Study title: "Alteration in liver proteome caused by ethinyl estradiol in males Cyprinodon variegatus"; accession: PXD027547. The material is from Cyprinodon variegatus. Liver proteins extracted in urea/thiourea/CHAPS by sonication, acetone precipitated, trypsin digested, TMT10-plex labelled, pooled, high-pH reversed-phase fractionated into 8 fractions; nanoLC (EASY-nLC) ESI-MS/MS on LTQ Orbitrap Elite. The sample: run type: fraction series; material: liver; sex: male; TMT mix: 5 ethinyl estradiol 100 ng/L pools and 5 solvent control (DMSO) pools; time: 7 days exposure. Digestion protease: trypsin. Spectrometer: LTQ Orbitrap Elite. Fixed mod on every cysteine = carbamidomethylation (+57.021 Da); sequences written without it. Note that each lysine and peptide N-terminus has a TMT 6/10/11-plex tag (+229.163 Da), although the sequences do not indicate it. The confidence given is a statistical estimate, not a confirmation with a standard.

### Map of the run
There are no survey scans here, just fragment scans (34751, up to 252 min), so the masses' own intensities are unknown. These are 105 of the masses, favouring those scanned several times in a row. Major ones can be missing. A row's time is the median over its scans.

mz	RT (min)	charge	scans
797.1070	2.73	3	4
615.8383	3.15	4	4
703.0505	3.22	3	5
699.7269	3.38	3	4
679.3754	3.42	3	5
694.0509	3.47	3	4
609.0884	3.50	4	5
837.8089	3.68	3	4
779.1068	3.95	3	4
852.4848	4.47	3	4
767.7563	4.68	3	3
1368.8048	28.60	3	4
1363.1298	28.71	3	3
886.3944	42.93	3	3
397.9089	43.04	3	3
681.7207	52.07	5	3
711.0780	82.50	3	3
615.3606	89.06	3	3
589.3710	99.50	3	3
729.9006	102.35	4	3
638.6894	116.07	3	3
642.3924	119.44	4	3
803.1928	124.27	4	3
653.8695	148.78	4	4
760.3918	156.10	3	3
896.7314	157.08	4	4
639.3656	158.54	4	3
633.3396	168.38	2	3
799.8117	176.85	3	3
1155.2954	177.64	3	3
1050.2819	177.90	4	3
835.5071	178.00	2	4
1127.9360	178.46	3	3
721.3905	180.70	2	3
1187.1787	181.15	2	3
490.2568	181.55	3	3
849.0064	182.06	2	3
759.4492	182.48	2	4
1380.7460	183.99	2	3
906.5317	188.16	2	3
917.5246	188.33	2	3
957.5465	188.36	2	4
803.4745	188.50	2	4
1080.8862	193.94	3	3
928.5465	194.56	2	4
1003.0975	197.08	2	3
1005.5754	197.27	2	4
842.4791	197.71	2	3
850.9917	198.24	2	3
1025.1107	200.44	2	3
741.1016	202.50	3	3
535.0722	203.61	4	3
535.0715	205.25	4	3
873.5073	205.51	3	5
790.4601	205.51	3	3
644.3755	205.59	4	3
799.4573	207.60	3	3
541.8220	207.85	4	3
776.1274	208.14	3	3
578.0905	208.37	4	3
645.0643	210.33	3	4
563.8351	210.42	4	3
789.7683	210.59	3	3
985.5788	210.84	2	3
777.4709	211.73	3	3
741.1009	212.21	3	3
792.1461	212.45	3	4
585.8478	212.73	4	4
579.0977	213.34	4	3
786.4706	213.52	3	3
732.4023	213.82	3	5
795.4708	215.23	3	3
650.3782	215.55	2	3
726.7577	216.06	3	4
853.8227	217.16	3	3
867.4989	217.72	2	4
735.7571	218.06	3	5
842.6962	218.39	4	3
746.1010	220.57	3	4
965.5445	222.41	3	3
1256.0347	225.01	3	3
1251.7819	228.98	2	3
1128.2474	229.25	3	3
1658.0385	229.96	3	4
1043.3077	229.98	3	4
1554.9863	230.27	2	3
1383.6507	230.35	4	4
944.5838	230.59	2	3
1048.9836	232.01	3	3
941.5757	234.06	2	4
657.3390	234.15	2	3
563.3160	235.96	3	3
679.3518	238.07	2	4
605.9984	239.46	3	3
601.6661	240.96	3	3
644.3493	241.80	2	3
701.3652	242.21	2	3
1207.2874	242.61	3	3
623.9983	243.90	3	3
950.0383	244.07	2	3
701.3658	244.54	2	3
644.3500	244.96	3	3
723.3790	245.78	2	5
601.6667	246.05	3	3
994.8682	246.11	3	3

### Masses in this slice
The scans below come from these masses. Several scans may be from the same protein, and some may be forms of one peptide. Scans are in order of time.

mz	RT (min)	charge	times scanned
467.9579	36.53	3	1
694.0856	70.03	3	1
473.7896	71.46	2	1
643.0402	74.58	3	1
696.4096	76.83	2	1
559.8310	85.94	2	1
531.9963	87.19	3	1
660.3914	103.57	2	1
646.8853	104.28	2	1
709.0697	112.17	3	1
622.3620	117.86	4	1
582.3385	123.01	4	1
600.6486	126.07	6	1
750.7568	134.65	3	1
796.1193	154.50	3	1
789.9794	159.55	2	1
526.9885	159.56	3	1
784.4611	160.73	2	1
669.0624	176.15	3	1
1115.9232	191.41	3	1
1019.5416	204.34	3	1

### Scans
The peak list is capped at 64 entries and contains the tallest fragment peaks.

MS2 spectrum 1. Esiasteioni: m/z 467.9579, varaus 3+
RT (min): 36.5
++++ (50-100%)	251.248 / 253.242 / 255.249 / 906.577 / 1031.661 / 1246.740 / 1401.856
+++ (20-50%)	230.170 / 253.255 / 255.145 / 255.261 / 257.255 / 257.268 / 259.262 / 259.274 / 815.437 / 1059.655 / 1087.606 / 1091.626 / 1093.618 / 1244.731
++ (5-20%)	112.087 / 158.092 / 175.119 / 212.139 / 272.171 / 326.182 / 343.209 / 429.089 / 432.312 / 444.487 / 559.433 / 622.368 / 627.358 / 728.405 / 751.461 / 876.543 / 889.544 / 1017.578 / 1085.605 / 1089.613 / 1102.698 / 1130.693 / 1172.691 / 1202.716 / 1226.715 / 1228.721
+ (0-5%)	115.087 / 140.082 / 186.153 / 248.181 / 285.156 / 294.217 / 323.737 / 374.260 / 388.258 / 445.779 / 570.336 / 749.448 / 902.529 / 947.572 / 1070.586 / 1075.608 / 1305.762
Peak labels: y1 = 175.119; y2 = 272.171; y5 = 570.336; y6 = 627.358; y7 = 728.405; y8 = 815.437; b1++ = 294.217; b3++ = 388.258; b7 = 1130.693; y1-NH3 = 158.092; y2-NH3 = 255.145; a1 = 559.433; a7 = 1102.698; precursor = 1401.856; imm. R-NH3 = 112.087; intact tag = 230.170
Candidate: KSTGQLGPR (confidence 90%)

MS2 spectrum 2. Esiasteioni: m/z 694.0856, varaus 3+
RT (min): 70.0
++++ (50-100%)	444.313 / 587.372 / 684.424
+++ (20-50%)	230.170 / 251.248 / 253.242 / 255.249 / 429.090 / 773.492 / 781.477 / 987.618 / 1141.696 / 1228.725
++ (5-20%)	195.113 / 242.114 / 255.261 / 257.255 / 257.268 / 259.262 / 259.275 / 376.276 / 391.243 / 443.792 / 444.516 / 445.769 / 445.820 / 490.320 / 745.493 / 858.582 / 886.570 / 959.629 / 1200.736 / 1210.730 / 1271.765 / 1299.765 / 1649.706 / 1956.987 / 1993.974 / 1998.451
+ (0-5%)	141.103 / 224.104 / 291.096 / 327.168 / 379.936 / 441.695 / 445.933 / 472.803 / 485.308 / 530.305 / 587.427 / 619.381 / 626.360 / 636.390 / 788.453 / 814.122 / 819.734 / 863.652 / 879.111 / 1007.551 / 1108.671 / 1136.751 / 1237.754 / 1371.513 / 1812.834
Peak labels: y1 = 376.276; y2 = 490.320; y3 = 587.372; y4 = 684.424; y5 = 781.477; y5++ = 391.243; b1 = 587.427; b3 = 773.492; b4 = 886.570; b4++ = 443.792; b5 = 987.618; b7 = 1141.696; b8 = 1228.725; b9 = 1299.765; b5-H2O++ = 485.308; b8-H2O = 1210.730; a3 = 745.493; a4 = 858.582; a5 = 959.629; a8 = 1200.736; a9 = 1271.765; PP internal = 195.113; PGS-H2O internal = 224.104; PGS internal = 242.114; intact tag = 230.170
Candidate: KGEITPGSAPPPNK (confidence 99%)

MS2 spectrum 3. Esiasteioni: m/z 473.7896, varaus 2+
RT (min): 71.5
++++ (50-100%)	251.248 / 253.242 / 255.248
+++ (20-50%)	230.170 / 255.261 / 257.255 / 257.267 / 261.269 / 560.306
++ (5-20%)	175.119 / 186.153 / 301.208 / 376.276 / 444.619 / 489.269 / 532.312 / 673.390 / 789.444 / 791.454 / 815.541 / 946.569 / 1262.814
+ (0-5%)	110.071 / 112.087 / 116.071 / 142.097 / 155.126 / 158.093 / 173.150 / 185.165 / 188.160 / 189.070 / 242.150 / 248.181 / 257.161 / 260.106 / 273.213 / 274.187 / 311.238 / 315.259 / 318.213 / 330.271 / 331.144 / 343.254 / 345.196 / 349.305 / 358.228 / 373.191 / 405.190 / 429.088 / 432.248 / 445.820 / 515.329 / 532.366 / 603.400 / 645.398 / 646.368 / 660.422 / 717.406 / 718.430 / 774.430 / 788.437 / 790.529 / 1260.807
Peak labels: y1 = 175.119; y2 = 274.187; y5 = 515.329; y6 = 646.368; b1 = 301.208; b2 = 432.248; b3 = 489.269; b4 = 560.306; b5 = 673.390; y1-NH3 = 158.093; y2-NH3 = 257.161; a1 = 273.213; a4 = 532.312; a5 = 645.398; precursor = 946.569; imm. R-NH3 = 112.087; intact tag = 230.170
Candidate: AMGAIVR (confidence 90%)

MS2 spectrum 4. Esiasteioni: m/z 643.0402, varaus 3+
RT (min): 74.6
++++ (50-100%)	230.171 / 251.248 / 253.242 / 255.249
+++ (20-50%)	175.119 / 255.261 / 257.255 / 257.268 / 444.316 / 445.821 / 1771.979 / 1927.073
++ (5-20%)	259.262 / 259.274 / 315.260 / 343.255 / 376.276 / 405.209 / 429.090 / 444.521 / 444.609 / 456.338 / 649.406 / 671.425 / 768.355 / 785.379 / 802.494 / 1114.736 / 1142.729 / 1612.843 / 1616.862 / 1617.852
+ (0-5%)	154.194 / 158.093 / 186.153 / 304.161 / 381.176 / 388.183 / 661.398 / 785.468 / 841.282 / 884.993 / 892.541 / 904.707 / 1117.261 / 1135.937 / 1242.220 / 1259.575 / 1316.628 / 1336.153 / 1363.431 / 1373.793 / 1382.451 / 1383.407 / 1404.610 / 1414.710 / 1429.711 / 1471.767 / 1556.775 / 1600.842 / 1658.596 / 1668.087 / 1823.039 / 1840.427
Peak labels: y1 = 175.119; y2 = 304.161; y3 = 405.209; y7 = 785.379; y11 = 1471.767; b1 = 343.255; b2 = 456.338; b4 = 671.425; b5 = 785.468; b6 = 1142.729; y1-NH3 = 158.093; y3-NH3 = 388.183; y7-NH3 = 768.355; a1 = 315.260; a6 = 1114.736; intact tag = 230.171
Candidate: LLSQNKPGPETER (confidence 90%)

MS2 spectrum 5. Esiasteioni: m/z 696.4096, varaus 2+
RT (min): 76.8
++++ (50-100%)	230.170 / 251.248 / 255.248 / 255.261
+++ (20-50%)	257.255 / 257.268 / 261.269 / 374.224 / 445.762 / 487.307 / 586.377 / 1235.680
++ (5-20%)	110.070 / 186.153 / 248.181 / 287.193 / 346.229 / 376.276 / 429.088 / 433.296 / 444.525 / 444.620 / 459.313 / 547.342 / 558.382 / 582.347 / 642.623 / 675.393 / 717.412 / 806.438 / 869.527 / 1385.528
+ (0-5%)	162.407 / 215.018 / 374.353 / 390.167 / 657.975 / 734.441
Peak labels: y1 = 376.276; y2 = 433.296; y3 = 547.342; y4 = 675.393; y5 = 806.438; b1 = 287.193; b2 = 374.224; b3 = 487.307; b4 = 586.377; b5 = 717.412; a2 = 346.229; a3 = 459.313; a4 = 558.382; intact tag = 230.170
Candidate: GSIVMQNGK (confidence 99%)

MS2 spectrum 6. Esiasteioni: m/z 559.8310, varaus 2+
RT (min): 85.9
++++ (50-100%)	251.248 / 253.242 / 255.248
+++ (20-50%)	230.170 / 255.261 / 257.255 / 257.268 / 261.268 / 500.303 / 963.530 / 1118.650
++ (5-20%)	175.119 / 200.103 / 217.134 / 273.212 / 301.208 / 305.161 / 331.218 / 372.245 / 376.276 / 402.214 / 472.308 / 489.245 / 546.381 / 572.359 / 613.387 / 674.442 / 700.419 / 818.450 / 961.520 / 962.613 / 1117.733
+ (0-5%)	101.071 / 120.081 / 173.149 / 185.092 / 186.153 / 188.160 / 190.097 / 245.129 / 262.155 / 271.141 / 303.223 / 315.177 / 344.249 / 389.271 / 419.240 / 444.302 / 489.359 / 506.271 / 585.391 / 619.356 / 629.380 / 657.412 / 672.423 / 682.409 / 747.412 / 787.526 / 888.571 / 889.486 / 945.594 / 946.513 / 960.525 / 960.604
Peak labels: y1 = 175.119; y3 = 419.240; y4 = 506.271; y5 = 619.356; y6 = 747.412; y7 = 818.450; b1 = 301.208; b2 = 372.245; b3 = 500.303; b4 = 613.387; b5 = 700.419; y2-NH3 = 305.161; y3-NH3 = 402.214; y4-NH3 = 489.245; y4-NH3++ = 245.129; b5-H2O = 682.409; a1 = 273.212; a2 = 344.249; a3 = 472.308; a4 = 585.391; a5 = 672.423; precursor = 1118.650; imm. Q = 101.071; imm. F = 120.081; intact tag = 230.170
Candidate: AAQISPFR (confidence 99%)

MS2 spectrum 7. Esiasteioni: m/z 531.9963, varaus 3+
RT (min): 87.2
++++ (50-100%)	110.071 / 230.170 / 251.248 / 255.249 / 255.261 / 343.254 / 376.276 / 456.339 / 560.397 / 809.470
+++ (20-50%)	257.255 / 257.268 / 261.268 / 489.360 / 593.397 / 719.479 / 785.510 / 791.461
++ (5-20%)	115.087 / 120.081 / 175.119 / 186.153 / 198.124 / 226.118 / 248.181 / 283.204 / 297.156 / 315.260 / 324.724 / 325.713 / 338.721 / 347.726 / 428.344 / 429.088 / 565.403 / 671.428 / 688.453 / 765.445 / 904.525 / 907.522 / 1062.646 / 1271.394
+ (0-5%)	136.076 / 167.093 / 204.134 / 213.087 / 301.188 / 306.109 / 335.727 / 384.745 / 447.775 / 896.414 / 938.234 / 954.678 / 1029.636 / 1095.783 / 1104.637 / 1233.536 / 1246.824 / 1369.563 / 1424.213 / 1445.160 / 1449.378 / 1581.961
Peak labels: y1 = 376.276; y2 = 489.360; y3 = 560.397; y4 = 688.453; y5 = 785.510; b1 = 343.254; b2 = 456.339; b3 = 593.397; b4++ = 347.726; b5 = 809.470; y4-NH3 = 671.428; y5-NH3++ = 384.745; b4-H2O++ = 338.721; b5-H2O = 791.461; a1 = 315.260; a2 = 428.344; a3 = 565.403; PQ-CO internal = 198.124; DP internal = 213.087; PQ internal = 226.118; PQA internal = 297.156; imm. H = 110.071; intact tag = 230.170
Candidate: LLHTDPQAIK (confidence 99%)

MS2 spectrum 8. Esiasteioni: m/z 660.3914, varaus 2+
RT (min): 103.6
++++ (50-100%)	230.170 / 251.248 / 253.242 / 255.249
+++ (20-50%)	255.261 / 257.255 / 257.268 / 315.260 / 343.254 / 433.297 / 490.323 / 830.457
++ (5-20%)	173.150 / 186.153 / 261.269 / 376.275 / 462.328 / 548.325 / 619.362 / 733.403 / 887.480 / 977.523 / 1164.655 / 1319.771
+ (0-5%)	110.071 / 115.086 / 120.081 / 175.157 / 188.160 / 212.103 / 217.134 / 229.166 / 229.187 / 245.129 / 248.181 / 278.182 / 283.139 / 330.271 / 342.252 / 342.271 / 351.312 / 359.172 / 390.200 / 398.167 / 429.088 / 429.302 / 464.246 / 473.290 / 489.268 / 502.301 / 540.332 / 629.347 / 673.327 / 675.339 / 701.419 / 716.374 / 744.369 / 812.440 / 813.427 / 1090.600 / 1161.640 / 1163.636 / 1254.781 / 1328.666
Peak labels: y1 = 376.275; y2 = 433.297; y3 = 548.325; y4 = 619.362; y5 = 733.403; y6 = 830.457; y7 = 977.523; y7++ = 489.268; b1 = 343.254; b2 = 490.323; b4 = 701.419; b6 = 887.480; y5-NH3 = 716.374; y6-H2O = 812.440; y6-NH3 = 813.427; a1 = 315.260; a2 = 462.328; precursor = 1319.771; PNA internal = 283.139; FPN internal = 359.172; PNAD internal = 398.167; imm. F = 120.081; intact tag = 230.170
Candidate: LFPNADGK (confidence 99%)

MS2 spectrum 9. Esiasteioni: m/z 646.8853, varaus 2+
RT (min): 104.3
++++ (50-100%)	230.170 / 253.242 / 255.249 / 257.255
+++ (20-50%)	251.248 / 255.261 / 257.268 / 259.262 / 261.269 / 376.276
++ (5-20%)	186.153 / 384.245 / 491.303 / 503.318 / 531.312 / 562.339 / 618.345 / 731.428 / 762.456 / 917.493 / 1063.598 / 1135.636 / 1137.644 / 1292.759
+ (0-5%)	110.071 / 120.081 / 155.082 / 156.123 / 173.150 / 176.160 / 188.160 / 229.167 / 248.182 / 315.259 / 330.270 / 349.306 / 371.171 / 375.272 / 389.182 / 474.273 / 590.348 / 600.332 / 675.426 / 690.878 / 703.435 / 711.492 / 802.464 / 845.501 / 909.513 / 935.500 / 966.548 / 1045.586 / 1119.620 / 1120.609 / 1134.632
Peak labels: y1 = 376.276; y2 = 491.303; y3 = 562.339; y4 = 675.426; y5 = 762.456; y7 = 966.548; b2 = 384.245; b3 = 531.312; b4 = 618.345; b5 = 731.428; b6 = 802.464; b7 = 917.493; y2-NH3 = 474.273; b4-H2O = 600.332; a3 = 503.318; a4 = 590.348; a5 = 703.435; precursor = 1292.759; imm. F = 120.081; intact tag = 230.170
Candidate: PGFSIADK (confidence 99%)

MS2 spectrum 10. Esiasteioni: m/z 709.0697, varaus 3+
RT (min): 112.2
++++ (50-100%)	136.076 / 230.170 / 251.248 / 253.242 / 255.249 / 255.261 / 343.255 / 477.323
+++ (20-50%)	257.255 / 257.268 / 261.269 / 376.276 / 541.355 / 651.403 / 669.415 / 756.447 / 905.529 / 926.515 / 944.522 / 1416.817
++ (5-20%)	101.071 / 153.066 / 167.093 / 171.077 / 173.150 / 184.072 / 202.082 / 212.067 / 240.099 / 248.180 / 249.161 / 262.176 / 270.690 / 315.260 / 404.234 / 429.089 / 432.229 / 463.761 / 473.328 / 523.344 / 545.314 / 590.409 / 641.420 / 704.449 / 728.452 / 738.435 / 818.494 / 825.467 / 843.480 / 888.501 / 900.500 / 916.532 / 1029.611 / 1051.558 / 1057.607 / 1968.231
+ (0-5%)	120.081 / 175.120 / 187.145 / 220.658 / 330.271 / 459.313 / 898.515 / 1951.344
Peak labels: y1 = 376.276; y2 = 477.323; y3 = 590.409; y4 = 704.449; y5 = 818.494; y6 = 905.529; b1 = 343.255; b3 = 541.355; b4 = 669.415; b5 = 756.447; b6 = 843.480; b7 = 944.522; b8 = 1057.607; y2-H2O = 459.313; y6-NH3 = 888.501; y7-NH3 = 1051.558; b3-H2O = 523.344; b4-H2O = 651.403; b5-H2O = 738.435; b6-H2O = 825.467; b7-H2O = 926.515; a1 = 315.260; a4 = 641.420; a5 = 728.452; a7 = 916.532; a8 = 1029.611; SN-H2O internal = 184.072; SN internal = 202.082; imm. Q = 101.071; imm. Y = 136.076; intact tag = 230.170
Candidate: LPTQSSTLYSNNITK (confidence 99%)

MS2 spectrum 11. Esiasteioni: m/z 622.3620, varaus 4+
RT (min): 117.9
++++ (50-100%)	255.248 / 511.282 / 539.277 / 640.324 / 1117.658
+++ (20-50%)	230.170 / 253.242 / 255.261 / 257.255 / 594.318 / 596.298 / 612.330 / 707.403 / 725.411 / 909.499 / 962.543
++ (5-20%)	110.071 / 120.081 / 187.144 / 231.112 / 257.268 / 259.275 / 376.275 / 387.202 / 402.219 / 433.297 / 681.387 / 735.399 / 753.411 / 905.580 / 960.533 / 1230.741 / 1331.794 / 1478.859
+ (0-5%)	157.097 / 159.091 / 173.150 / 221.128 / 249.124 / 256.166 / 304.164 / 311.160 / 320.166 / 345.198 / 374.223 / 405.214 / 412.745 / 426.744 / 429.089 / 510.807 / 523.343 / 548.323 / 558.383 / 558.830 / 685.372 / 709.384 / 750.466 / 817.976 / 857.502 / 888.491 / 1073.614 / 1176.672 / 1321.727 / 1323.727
Peak labels: y1 = 376.275; y2 = 433.297; y3 = 548.323; y4 = 905.580; y5++ = 510.807; y6 = 1117.658; y7 = 1230.741; y8 = 1331.794; y9 = 1478.859; y11++ = 817.976; b1 = 345.198; b2 = 402.219; b3 = 539.277; b4 = 640.324; b5 = 753.411; b6++ = 426.744; b7 = 909.499; b5-H2O = 735.399; a2 = 374.223; a3 = 511.282; a4 = 612.330; a5 = 725.411; VG internal = 157.097; FT-CO internal = 221.128; FT-H2O internal = 231.112; FT internal = 249.124; VGV internal = 256.166; GVF internal = 304.164; GVFT internal = 405.214; PDKD internal = 685.372; imm. H = 110.071; imm. F = 120.081; intact tag = 230.170
Candidate: DGHTIVGVFTIPDKDGK (confidence 99%)

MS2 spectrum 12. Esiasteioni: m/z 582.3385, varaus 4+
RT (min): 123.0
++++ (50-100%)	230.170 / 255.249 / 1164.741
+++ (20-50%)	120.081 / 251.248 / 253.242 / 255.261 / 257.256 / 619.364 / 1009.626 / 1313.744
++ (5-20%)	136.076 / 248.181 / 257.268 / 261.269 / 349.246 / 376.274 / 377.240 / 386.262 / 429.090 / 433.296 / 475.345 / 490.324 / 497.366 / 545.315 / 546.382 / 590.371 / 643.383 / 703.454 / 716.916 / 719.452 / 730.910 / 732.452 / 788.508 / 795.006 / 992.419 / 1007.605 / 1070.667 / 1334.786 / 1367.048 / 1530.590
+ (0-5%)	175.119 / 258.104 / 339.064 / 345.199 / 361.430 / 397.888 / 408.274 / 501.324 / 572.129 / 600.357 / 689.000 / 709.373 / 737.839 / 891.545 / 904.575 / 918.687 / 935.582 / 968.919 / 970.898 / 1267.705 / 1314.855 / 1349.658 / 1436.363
Peak labels: y1 = 376.274; y2 = 475.345; y3 = 590.371; y4 = 703.454; b3 = 501.324; b6 = 1070.667; b7++ = 600.357; b8 = 1313.744; b9++ = 730.910; imm. F = 120.081; imm. Y = 136.076; intact tag = 230.170
Candidate: AISPDKENFYLDVK (confidence 99%)

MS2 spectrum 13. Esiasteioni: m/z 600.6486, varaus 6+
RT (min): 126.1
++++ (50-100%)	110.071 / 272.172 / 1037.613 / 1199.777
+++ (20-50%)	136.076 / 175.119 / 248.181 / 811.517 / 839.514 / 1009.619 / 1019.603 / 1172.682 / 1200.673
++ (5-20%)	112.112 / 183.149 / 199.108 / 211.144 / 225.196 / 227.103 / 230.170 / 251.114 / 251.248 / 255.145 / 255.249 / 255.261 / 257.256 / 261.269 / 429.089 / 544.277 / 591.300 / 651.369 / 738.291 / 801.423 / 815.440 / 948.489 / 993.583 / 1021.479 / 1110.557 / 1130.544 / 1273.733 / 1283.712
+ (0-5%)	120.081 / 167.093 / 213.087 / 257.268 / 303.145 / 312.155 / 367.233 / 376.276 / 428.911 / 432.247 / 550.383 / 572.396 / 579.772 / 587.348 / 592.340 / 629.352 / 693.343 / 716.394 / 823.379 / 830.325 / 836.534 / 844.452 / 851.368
Peak labels: no ion series assigned
Candidate: unknown

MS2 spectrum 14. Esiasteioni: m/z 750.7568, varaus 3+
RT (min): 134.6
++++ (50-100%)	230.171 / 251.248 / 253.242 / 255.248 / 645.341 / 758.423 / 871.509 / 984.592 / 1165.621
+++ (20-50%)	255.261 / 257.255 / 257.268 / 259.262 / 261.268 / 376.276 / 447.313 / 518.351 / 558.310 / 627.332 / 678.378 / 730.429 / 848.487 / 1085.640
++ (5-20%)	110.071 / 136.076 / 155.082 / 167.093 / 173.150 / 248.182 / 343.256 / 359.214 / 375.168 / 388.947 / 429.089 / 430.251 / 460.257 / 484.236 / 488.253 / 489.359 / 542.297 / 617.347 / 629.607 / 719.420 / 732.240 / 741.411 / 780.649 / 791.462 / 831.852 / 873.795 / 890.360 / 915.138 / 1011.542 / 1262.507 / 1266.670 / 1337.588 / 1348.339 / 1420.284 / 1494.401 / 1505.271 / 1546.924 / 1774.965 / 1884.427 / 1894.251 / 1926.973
Peak labels: y1 = 376.276; y2 = 447.313; y3 = 518.351; y4 = 678.378; y5 = 791.462; y6 = 848.487; y7 = 1011.542; y9 = 1165.621; y10 = 1266.670; b1 = 359.214; b2 = 430.251; b3 = 558.310; b4 = 645.341; b5 = 758.423; b6 = 871.509; b7 = 984.592; b8 = 1085.640; b4-H2O = 627.332; a4 = 617.347; a5 = 730.429; PG internal = 155.082; PGYG internal = 375.168; PGYGL internal = 488.253; imm. Y = 136.076; intact tag = 230.171
Candidate: EAQSIIITPGYGLCAAK (confidence 99%)

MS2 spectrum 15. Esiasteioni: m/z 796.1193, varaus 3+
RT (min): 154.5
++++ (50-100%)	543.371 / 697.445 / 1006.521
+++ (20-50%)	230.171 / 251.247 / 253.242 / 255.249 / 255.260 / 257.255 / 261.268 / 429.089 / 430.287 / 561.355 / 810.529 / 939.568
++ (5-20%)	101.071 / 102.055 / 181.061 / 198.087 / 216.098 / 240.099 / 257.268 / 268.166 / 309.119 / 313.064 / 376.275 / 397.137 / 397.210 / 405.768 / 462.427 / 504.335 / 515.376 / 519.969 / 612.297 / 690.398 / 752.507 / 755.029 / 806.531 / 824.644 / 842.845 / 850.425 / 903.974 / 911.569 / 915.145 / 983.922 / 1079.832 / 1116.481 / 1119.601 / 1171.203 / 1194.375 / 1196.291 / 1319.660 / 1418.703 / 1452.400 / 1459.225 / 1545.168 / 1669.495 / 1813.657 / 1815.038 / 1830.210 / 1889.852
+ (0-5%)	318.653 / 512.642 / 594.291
Peak labels: y1 = 376.275; y2 = 504.335; y3 = 561.355; y4 = 690.398; y5 = 850.425; y7 = 1006.521; y8 = 1119.601; b2 = 430.287; b3 = 543.371; b5 = 697.445; b6 = 810.529; b7 = 939.568; a3 = 515.376; QS-H2O internal = 198.087; QS internal = 216.098; IPG internal = 268.166; PGLE internal = 397.210; PGLEQS internal = 612.297; imm. Q = 101.071; imm. E = 102.055; intact tag = 230.171
Candidate: TVIPGLEQSLIGVCEGQK (confidence 99%)

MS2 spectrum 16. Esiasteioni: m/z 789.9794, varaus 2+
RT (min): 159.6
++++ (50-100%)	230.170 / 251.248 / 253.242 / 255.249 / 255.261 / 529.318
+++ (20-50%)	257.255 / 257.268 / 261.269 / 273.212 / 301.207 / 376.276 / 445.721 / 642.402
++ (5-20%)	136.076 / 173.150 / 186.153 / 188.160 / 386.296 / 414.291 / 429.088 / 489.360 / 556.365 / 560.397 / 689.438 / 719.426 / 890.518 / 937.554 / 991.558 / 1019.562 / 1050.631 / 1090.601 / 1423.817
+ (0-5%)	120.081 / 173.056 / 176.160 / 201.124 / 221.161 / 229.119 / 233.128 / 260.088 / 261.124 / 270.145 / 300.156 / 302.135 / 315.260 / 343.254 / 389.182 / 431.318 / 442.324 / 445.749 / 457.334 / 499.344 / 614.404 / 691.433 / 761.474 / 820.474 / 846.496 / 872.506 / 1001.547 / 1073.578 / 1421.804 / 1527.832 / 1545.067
Peak labels: y1 = 376.276; y2 = 489.360; y3 = 560.397; y4 = 689.438; y6 = 937.554; y7 = 1050.631; b1 = 301.207; b2 = 414.291; b3 = 529.318; b4 = 642.402; b6 = 890.518; b7 = 1019.562; b8 = 1090.601; b6-H2O = 872.506; b7-H2O = 1001.547; a1 = 273.212; a2 = 386.296; a4 = 614.404; TEA internal = 302.135; imm. F = 120.081; intact tag = 230.170
Candidate: ALDLFTEAIK (confidence 99%)

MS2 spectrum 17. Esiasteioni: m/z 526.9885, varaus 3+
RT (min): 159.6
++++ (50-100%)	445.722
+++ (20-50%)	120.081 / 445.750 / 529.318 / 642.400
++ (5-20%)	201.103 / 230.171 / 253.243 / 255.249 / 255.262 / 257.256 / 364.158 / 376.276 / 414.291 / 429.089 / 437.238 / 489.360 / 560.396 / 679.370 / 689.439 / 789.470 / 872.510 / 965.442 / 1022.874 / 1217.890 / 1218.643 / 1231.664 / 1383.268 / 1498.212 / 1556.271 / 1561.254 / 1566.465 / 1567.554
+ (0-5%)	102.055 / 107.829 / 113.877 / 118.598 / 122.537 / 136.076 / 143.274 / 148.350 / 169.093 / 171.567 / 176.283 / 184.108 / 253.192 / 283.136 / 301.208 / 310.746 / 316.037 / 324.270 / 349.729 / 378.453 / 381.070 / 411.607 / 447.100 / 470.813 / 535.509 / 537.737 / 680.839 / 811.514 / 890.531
Same neutral mass as scan 16, in a different charge state and at about the same time. Recurring here: that scan's b1, b2, b3, b4, y1, y2, y3 and y4.
Peak labels: y1 = 376.276; y2 = 489.360; y3 = 560.396; y4 = 689.439; b1 = 301.208; b2 = 414.291; b3 = 529.318; b4 = 642.400; b5 = 789.470; b6-H2O = 872.510; imm. E = 102.055; imm. F = 120.081; intact tag = 230.171
Candidate: ALDLFTEAIK (confidence 99%)

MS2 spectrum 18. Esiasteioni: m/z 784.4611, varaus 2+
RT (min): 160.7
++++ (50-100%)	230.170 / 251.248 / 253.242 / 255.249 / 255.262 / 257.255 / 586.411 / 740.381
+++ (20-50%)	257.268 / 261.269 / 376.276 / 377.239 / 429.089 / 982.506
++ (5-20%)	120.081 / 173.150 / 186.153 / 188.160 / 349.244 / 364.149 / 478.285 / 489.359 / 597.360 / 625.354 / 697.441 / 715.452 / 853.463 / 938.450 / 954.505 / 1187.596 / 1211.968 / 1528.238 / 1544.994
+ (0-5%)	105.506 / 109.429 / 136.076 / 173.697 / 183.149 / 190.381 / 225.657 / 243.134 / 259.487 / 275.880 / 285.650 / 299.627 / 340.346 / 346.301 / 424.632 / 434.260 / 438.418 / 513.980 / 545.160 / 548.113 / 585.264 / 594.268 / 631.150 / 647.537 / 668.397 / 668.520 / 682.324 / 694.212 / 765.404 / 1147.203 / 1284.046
Peak labels: y1 = 376.276; y2 = 489.359; y3 = 586.411; y4 = 715.452; b1 = 377.239; b2 = 478.285; b3 = 625.354; b4 = 740.381; b5 = 853.463; b6 = 982.506; y4-H2O = 697.441; a1 = 349.244; a3 = 597.360; TFD internal = 364.149; imm. F = 120.081; intact tag = 230.170
Candidate: FTFDLEPLK (confidence 99%)

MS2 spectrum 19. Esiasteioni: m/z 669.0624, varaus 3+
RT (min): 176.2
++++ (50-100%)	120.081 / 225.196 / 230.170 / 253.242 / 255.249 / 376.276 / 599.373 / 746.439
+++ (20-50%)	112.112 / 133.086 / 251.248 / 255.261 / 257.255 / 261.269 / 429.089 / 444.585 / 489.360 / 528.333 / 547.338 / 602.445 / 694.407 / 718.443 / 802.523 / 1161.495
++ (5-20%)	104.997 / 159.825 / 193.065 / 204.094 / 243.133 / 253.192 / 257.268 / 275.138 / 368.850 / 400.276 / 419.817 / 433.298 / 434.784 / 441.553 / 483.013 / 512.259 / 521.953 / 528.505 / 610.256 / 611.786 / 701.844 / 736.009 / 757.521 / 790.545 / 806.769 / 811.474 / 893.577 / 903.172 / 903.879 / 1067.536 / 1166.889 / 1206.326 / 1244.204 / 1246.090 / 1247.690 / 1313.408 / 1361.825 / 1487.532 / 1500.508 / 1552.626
Peak labels: y1 = 376.276; y2 = 489.360; y3 = 602.445; y5 = 802.523; b2 = 400.276; b3 = 528.333; b4 = 599.373; b5 = 746.439; a5 = 718.443; imm. F = 120.081; intact tag = 230.170
Candidate: AVQAFLEGSAAEILK (confidence 95%)

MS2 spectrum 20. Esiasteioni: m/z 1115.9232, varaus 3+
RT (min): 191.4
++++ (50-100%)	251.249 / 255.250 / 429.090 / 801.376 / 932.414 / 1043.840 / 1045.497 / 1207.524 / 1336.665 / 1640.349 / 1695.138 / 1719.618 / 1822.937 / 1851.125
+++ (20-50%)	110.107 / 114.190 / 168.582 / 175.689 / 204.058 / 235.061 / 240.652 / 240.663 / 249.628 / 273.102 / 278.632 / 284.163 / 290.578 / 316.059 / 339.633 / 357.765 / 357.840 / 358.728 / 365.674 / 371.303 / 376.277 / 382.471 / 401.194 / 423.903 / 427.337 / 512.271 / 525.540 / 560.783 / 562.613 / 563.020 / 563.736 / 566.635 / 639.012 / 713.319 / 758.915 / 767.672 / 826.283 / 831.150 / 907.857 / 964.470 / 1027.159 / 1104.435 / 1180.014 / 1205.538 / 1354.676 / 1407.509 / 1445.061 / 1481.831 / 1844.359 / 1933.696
Peak labels: no ion series assigned
Candidate: not identified

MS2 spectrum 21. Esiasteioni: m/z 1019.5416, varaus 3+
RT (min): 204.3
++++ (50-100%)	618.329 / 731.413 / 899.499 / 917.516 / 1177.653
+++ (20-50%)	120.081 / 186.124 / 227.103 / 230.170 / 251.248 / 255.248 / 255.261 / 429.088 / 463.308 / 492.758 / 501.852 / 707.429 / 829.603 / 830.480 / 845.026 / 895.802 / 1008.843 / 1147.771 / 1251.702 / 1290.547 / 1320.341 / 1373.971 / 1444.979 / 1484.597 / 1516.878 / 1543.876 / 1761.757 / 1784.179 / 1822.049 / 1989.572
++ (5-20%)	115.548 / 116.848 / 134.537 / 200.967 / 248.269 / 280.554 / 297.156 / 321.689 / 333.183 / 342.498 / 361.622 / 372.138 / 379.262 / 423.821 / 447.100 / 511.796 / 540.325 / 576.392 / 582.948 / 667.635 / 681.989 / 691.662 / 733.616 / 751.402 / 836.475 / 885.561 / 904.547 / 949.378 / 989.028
Peak labels: y2 = 463.308; y3 = 576.392; y4 = 707.429; y5 = 836.475; b4 = 618.329; b5 = 731.413; b6 = 830.480; b7 = 917.516; b7-H2O = 899.499; PAQ internal = 297.156; imm. F = 120.081; intact tag = 230.170
Candidate: EASTLVSFIYPAQNPELMEMLSK (confidence 90%)

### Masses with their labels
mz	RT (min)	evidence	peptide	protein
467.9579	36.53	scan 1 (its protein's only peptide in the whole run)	KSTGQLGPR	Furry homolog a (Drosophila) (A0A3Q2E335) (rests on one peptide)
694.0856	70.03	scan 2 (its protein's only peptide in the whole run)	KGEITPGSAPPPNK	DAB adaptor protein 2 (A0A3Q2FBV8) (rests on one peptide)
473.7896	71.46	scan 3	AMGAIVR	NAD(P) transhydrogenase, mitochondrial (A0A3Q2D1J0)
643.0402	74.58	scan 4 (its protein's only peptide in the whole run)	LLSQNKPGPETER	Chorein N-terminal domain-containing protein (A0A3Q2C9F4) (rests on one peptide)
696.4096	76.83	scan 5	GSIVMQNGK	NAD(P) transhydrogenase, mitochondrial (A0A3Q2D1J0)
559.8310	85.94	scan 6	AAQISPFR	NAD(P) transhydrogenase, mitochondrial (A0A3Q2D1J0)
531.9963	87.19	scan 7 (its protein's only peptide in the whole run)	LLHTDPQAIK	Zgc:172121 (A0A3Q2C8Q2) (rests on one peptide)
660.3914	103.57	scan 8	LFPNADGK	mitogen-activated protein kinase (A0A3Q2D9I5)
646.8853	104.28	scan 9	PGFSIADK	Large ribosomal subunit protein uL5 (A0A3Q2DCD6)
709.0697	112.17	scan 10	LPTQSSTLYSNNITK	NAD(P) transhydrogenase, mitochondrial (A0A3Q2D1J0)
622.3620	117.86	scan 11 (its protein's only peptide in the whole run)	DGHTIVGVFTIPDKDGK	Uncharacterized protein (A0A3Q2E213) (rests on one peptide)
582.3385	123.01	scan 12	AISPDKENFYLDVK	NAD(P) transhydrogenase, mitochondrial (A0A3Q2D1J0)
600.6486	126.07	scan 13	unknown	-
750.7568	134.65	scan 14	EAQSIIITPGYGLCAAK	NAD(P) transhydrogenase, mitochondrial (A0A3Q2D1J0)
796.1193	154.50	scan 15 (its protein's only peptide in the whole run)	TVIPGLEQSLIGVCEGQK	peptidylprolyl isomerase (A0A3Q2C6Y7) (rests on one peptide)
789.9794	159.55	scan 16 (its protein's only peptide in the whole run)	ALDLFTEAIK	ST13 Hsp70 interacting protein (A0A3Q2E096) (rests on one peptide)
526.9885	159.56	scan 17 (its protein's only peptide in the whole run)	ALDLFTEAIK	ST13 Hsp70 interacting protein (A0A3Q2E096) (rests on one peptide)
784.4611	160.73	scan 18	FTFDLEPLK	Spermatogenesis associated serine rich 2 (A0A3Q2CS62)
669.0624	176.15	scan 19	AVQAFLEGSAAEILK	Spermatogenesis associated serine rich 2 (A0A3Q2CS62)
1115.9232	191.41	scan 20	unknown	-
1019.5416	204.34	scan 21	EASTLVSFIYPAQNPELMEMLSK	NAD(P) transhydrogenase, mitochondrial (A0A3Q2D1J0)

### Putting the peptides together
- Scans 3, 5, 6, 10, 12, 14 and 21: 7 peptides of NAD(P) transhydrogenase, mitochondrial (A0A3Q2D1J0). These scans cover residues 148-170, 249-255, 381-395, 399-412, 426-434, 464-471 and 924-940 of its 1087 residues.
- Scans 18 and 19: 2 peptides of Spermatogenesis associated serine rich 2 (A0A3Q2CS62). These scans cover residues 68-82 and 346-354 of its 494 residues.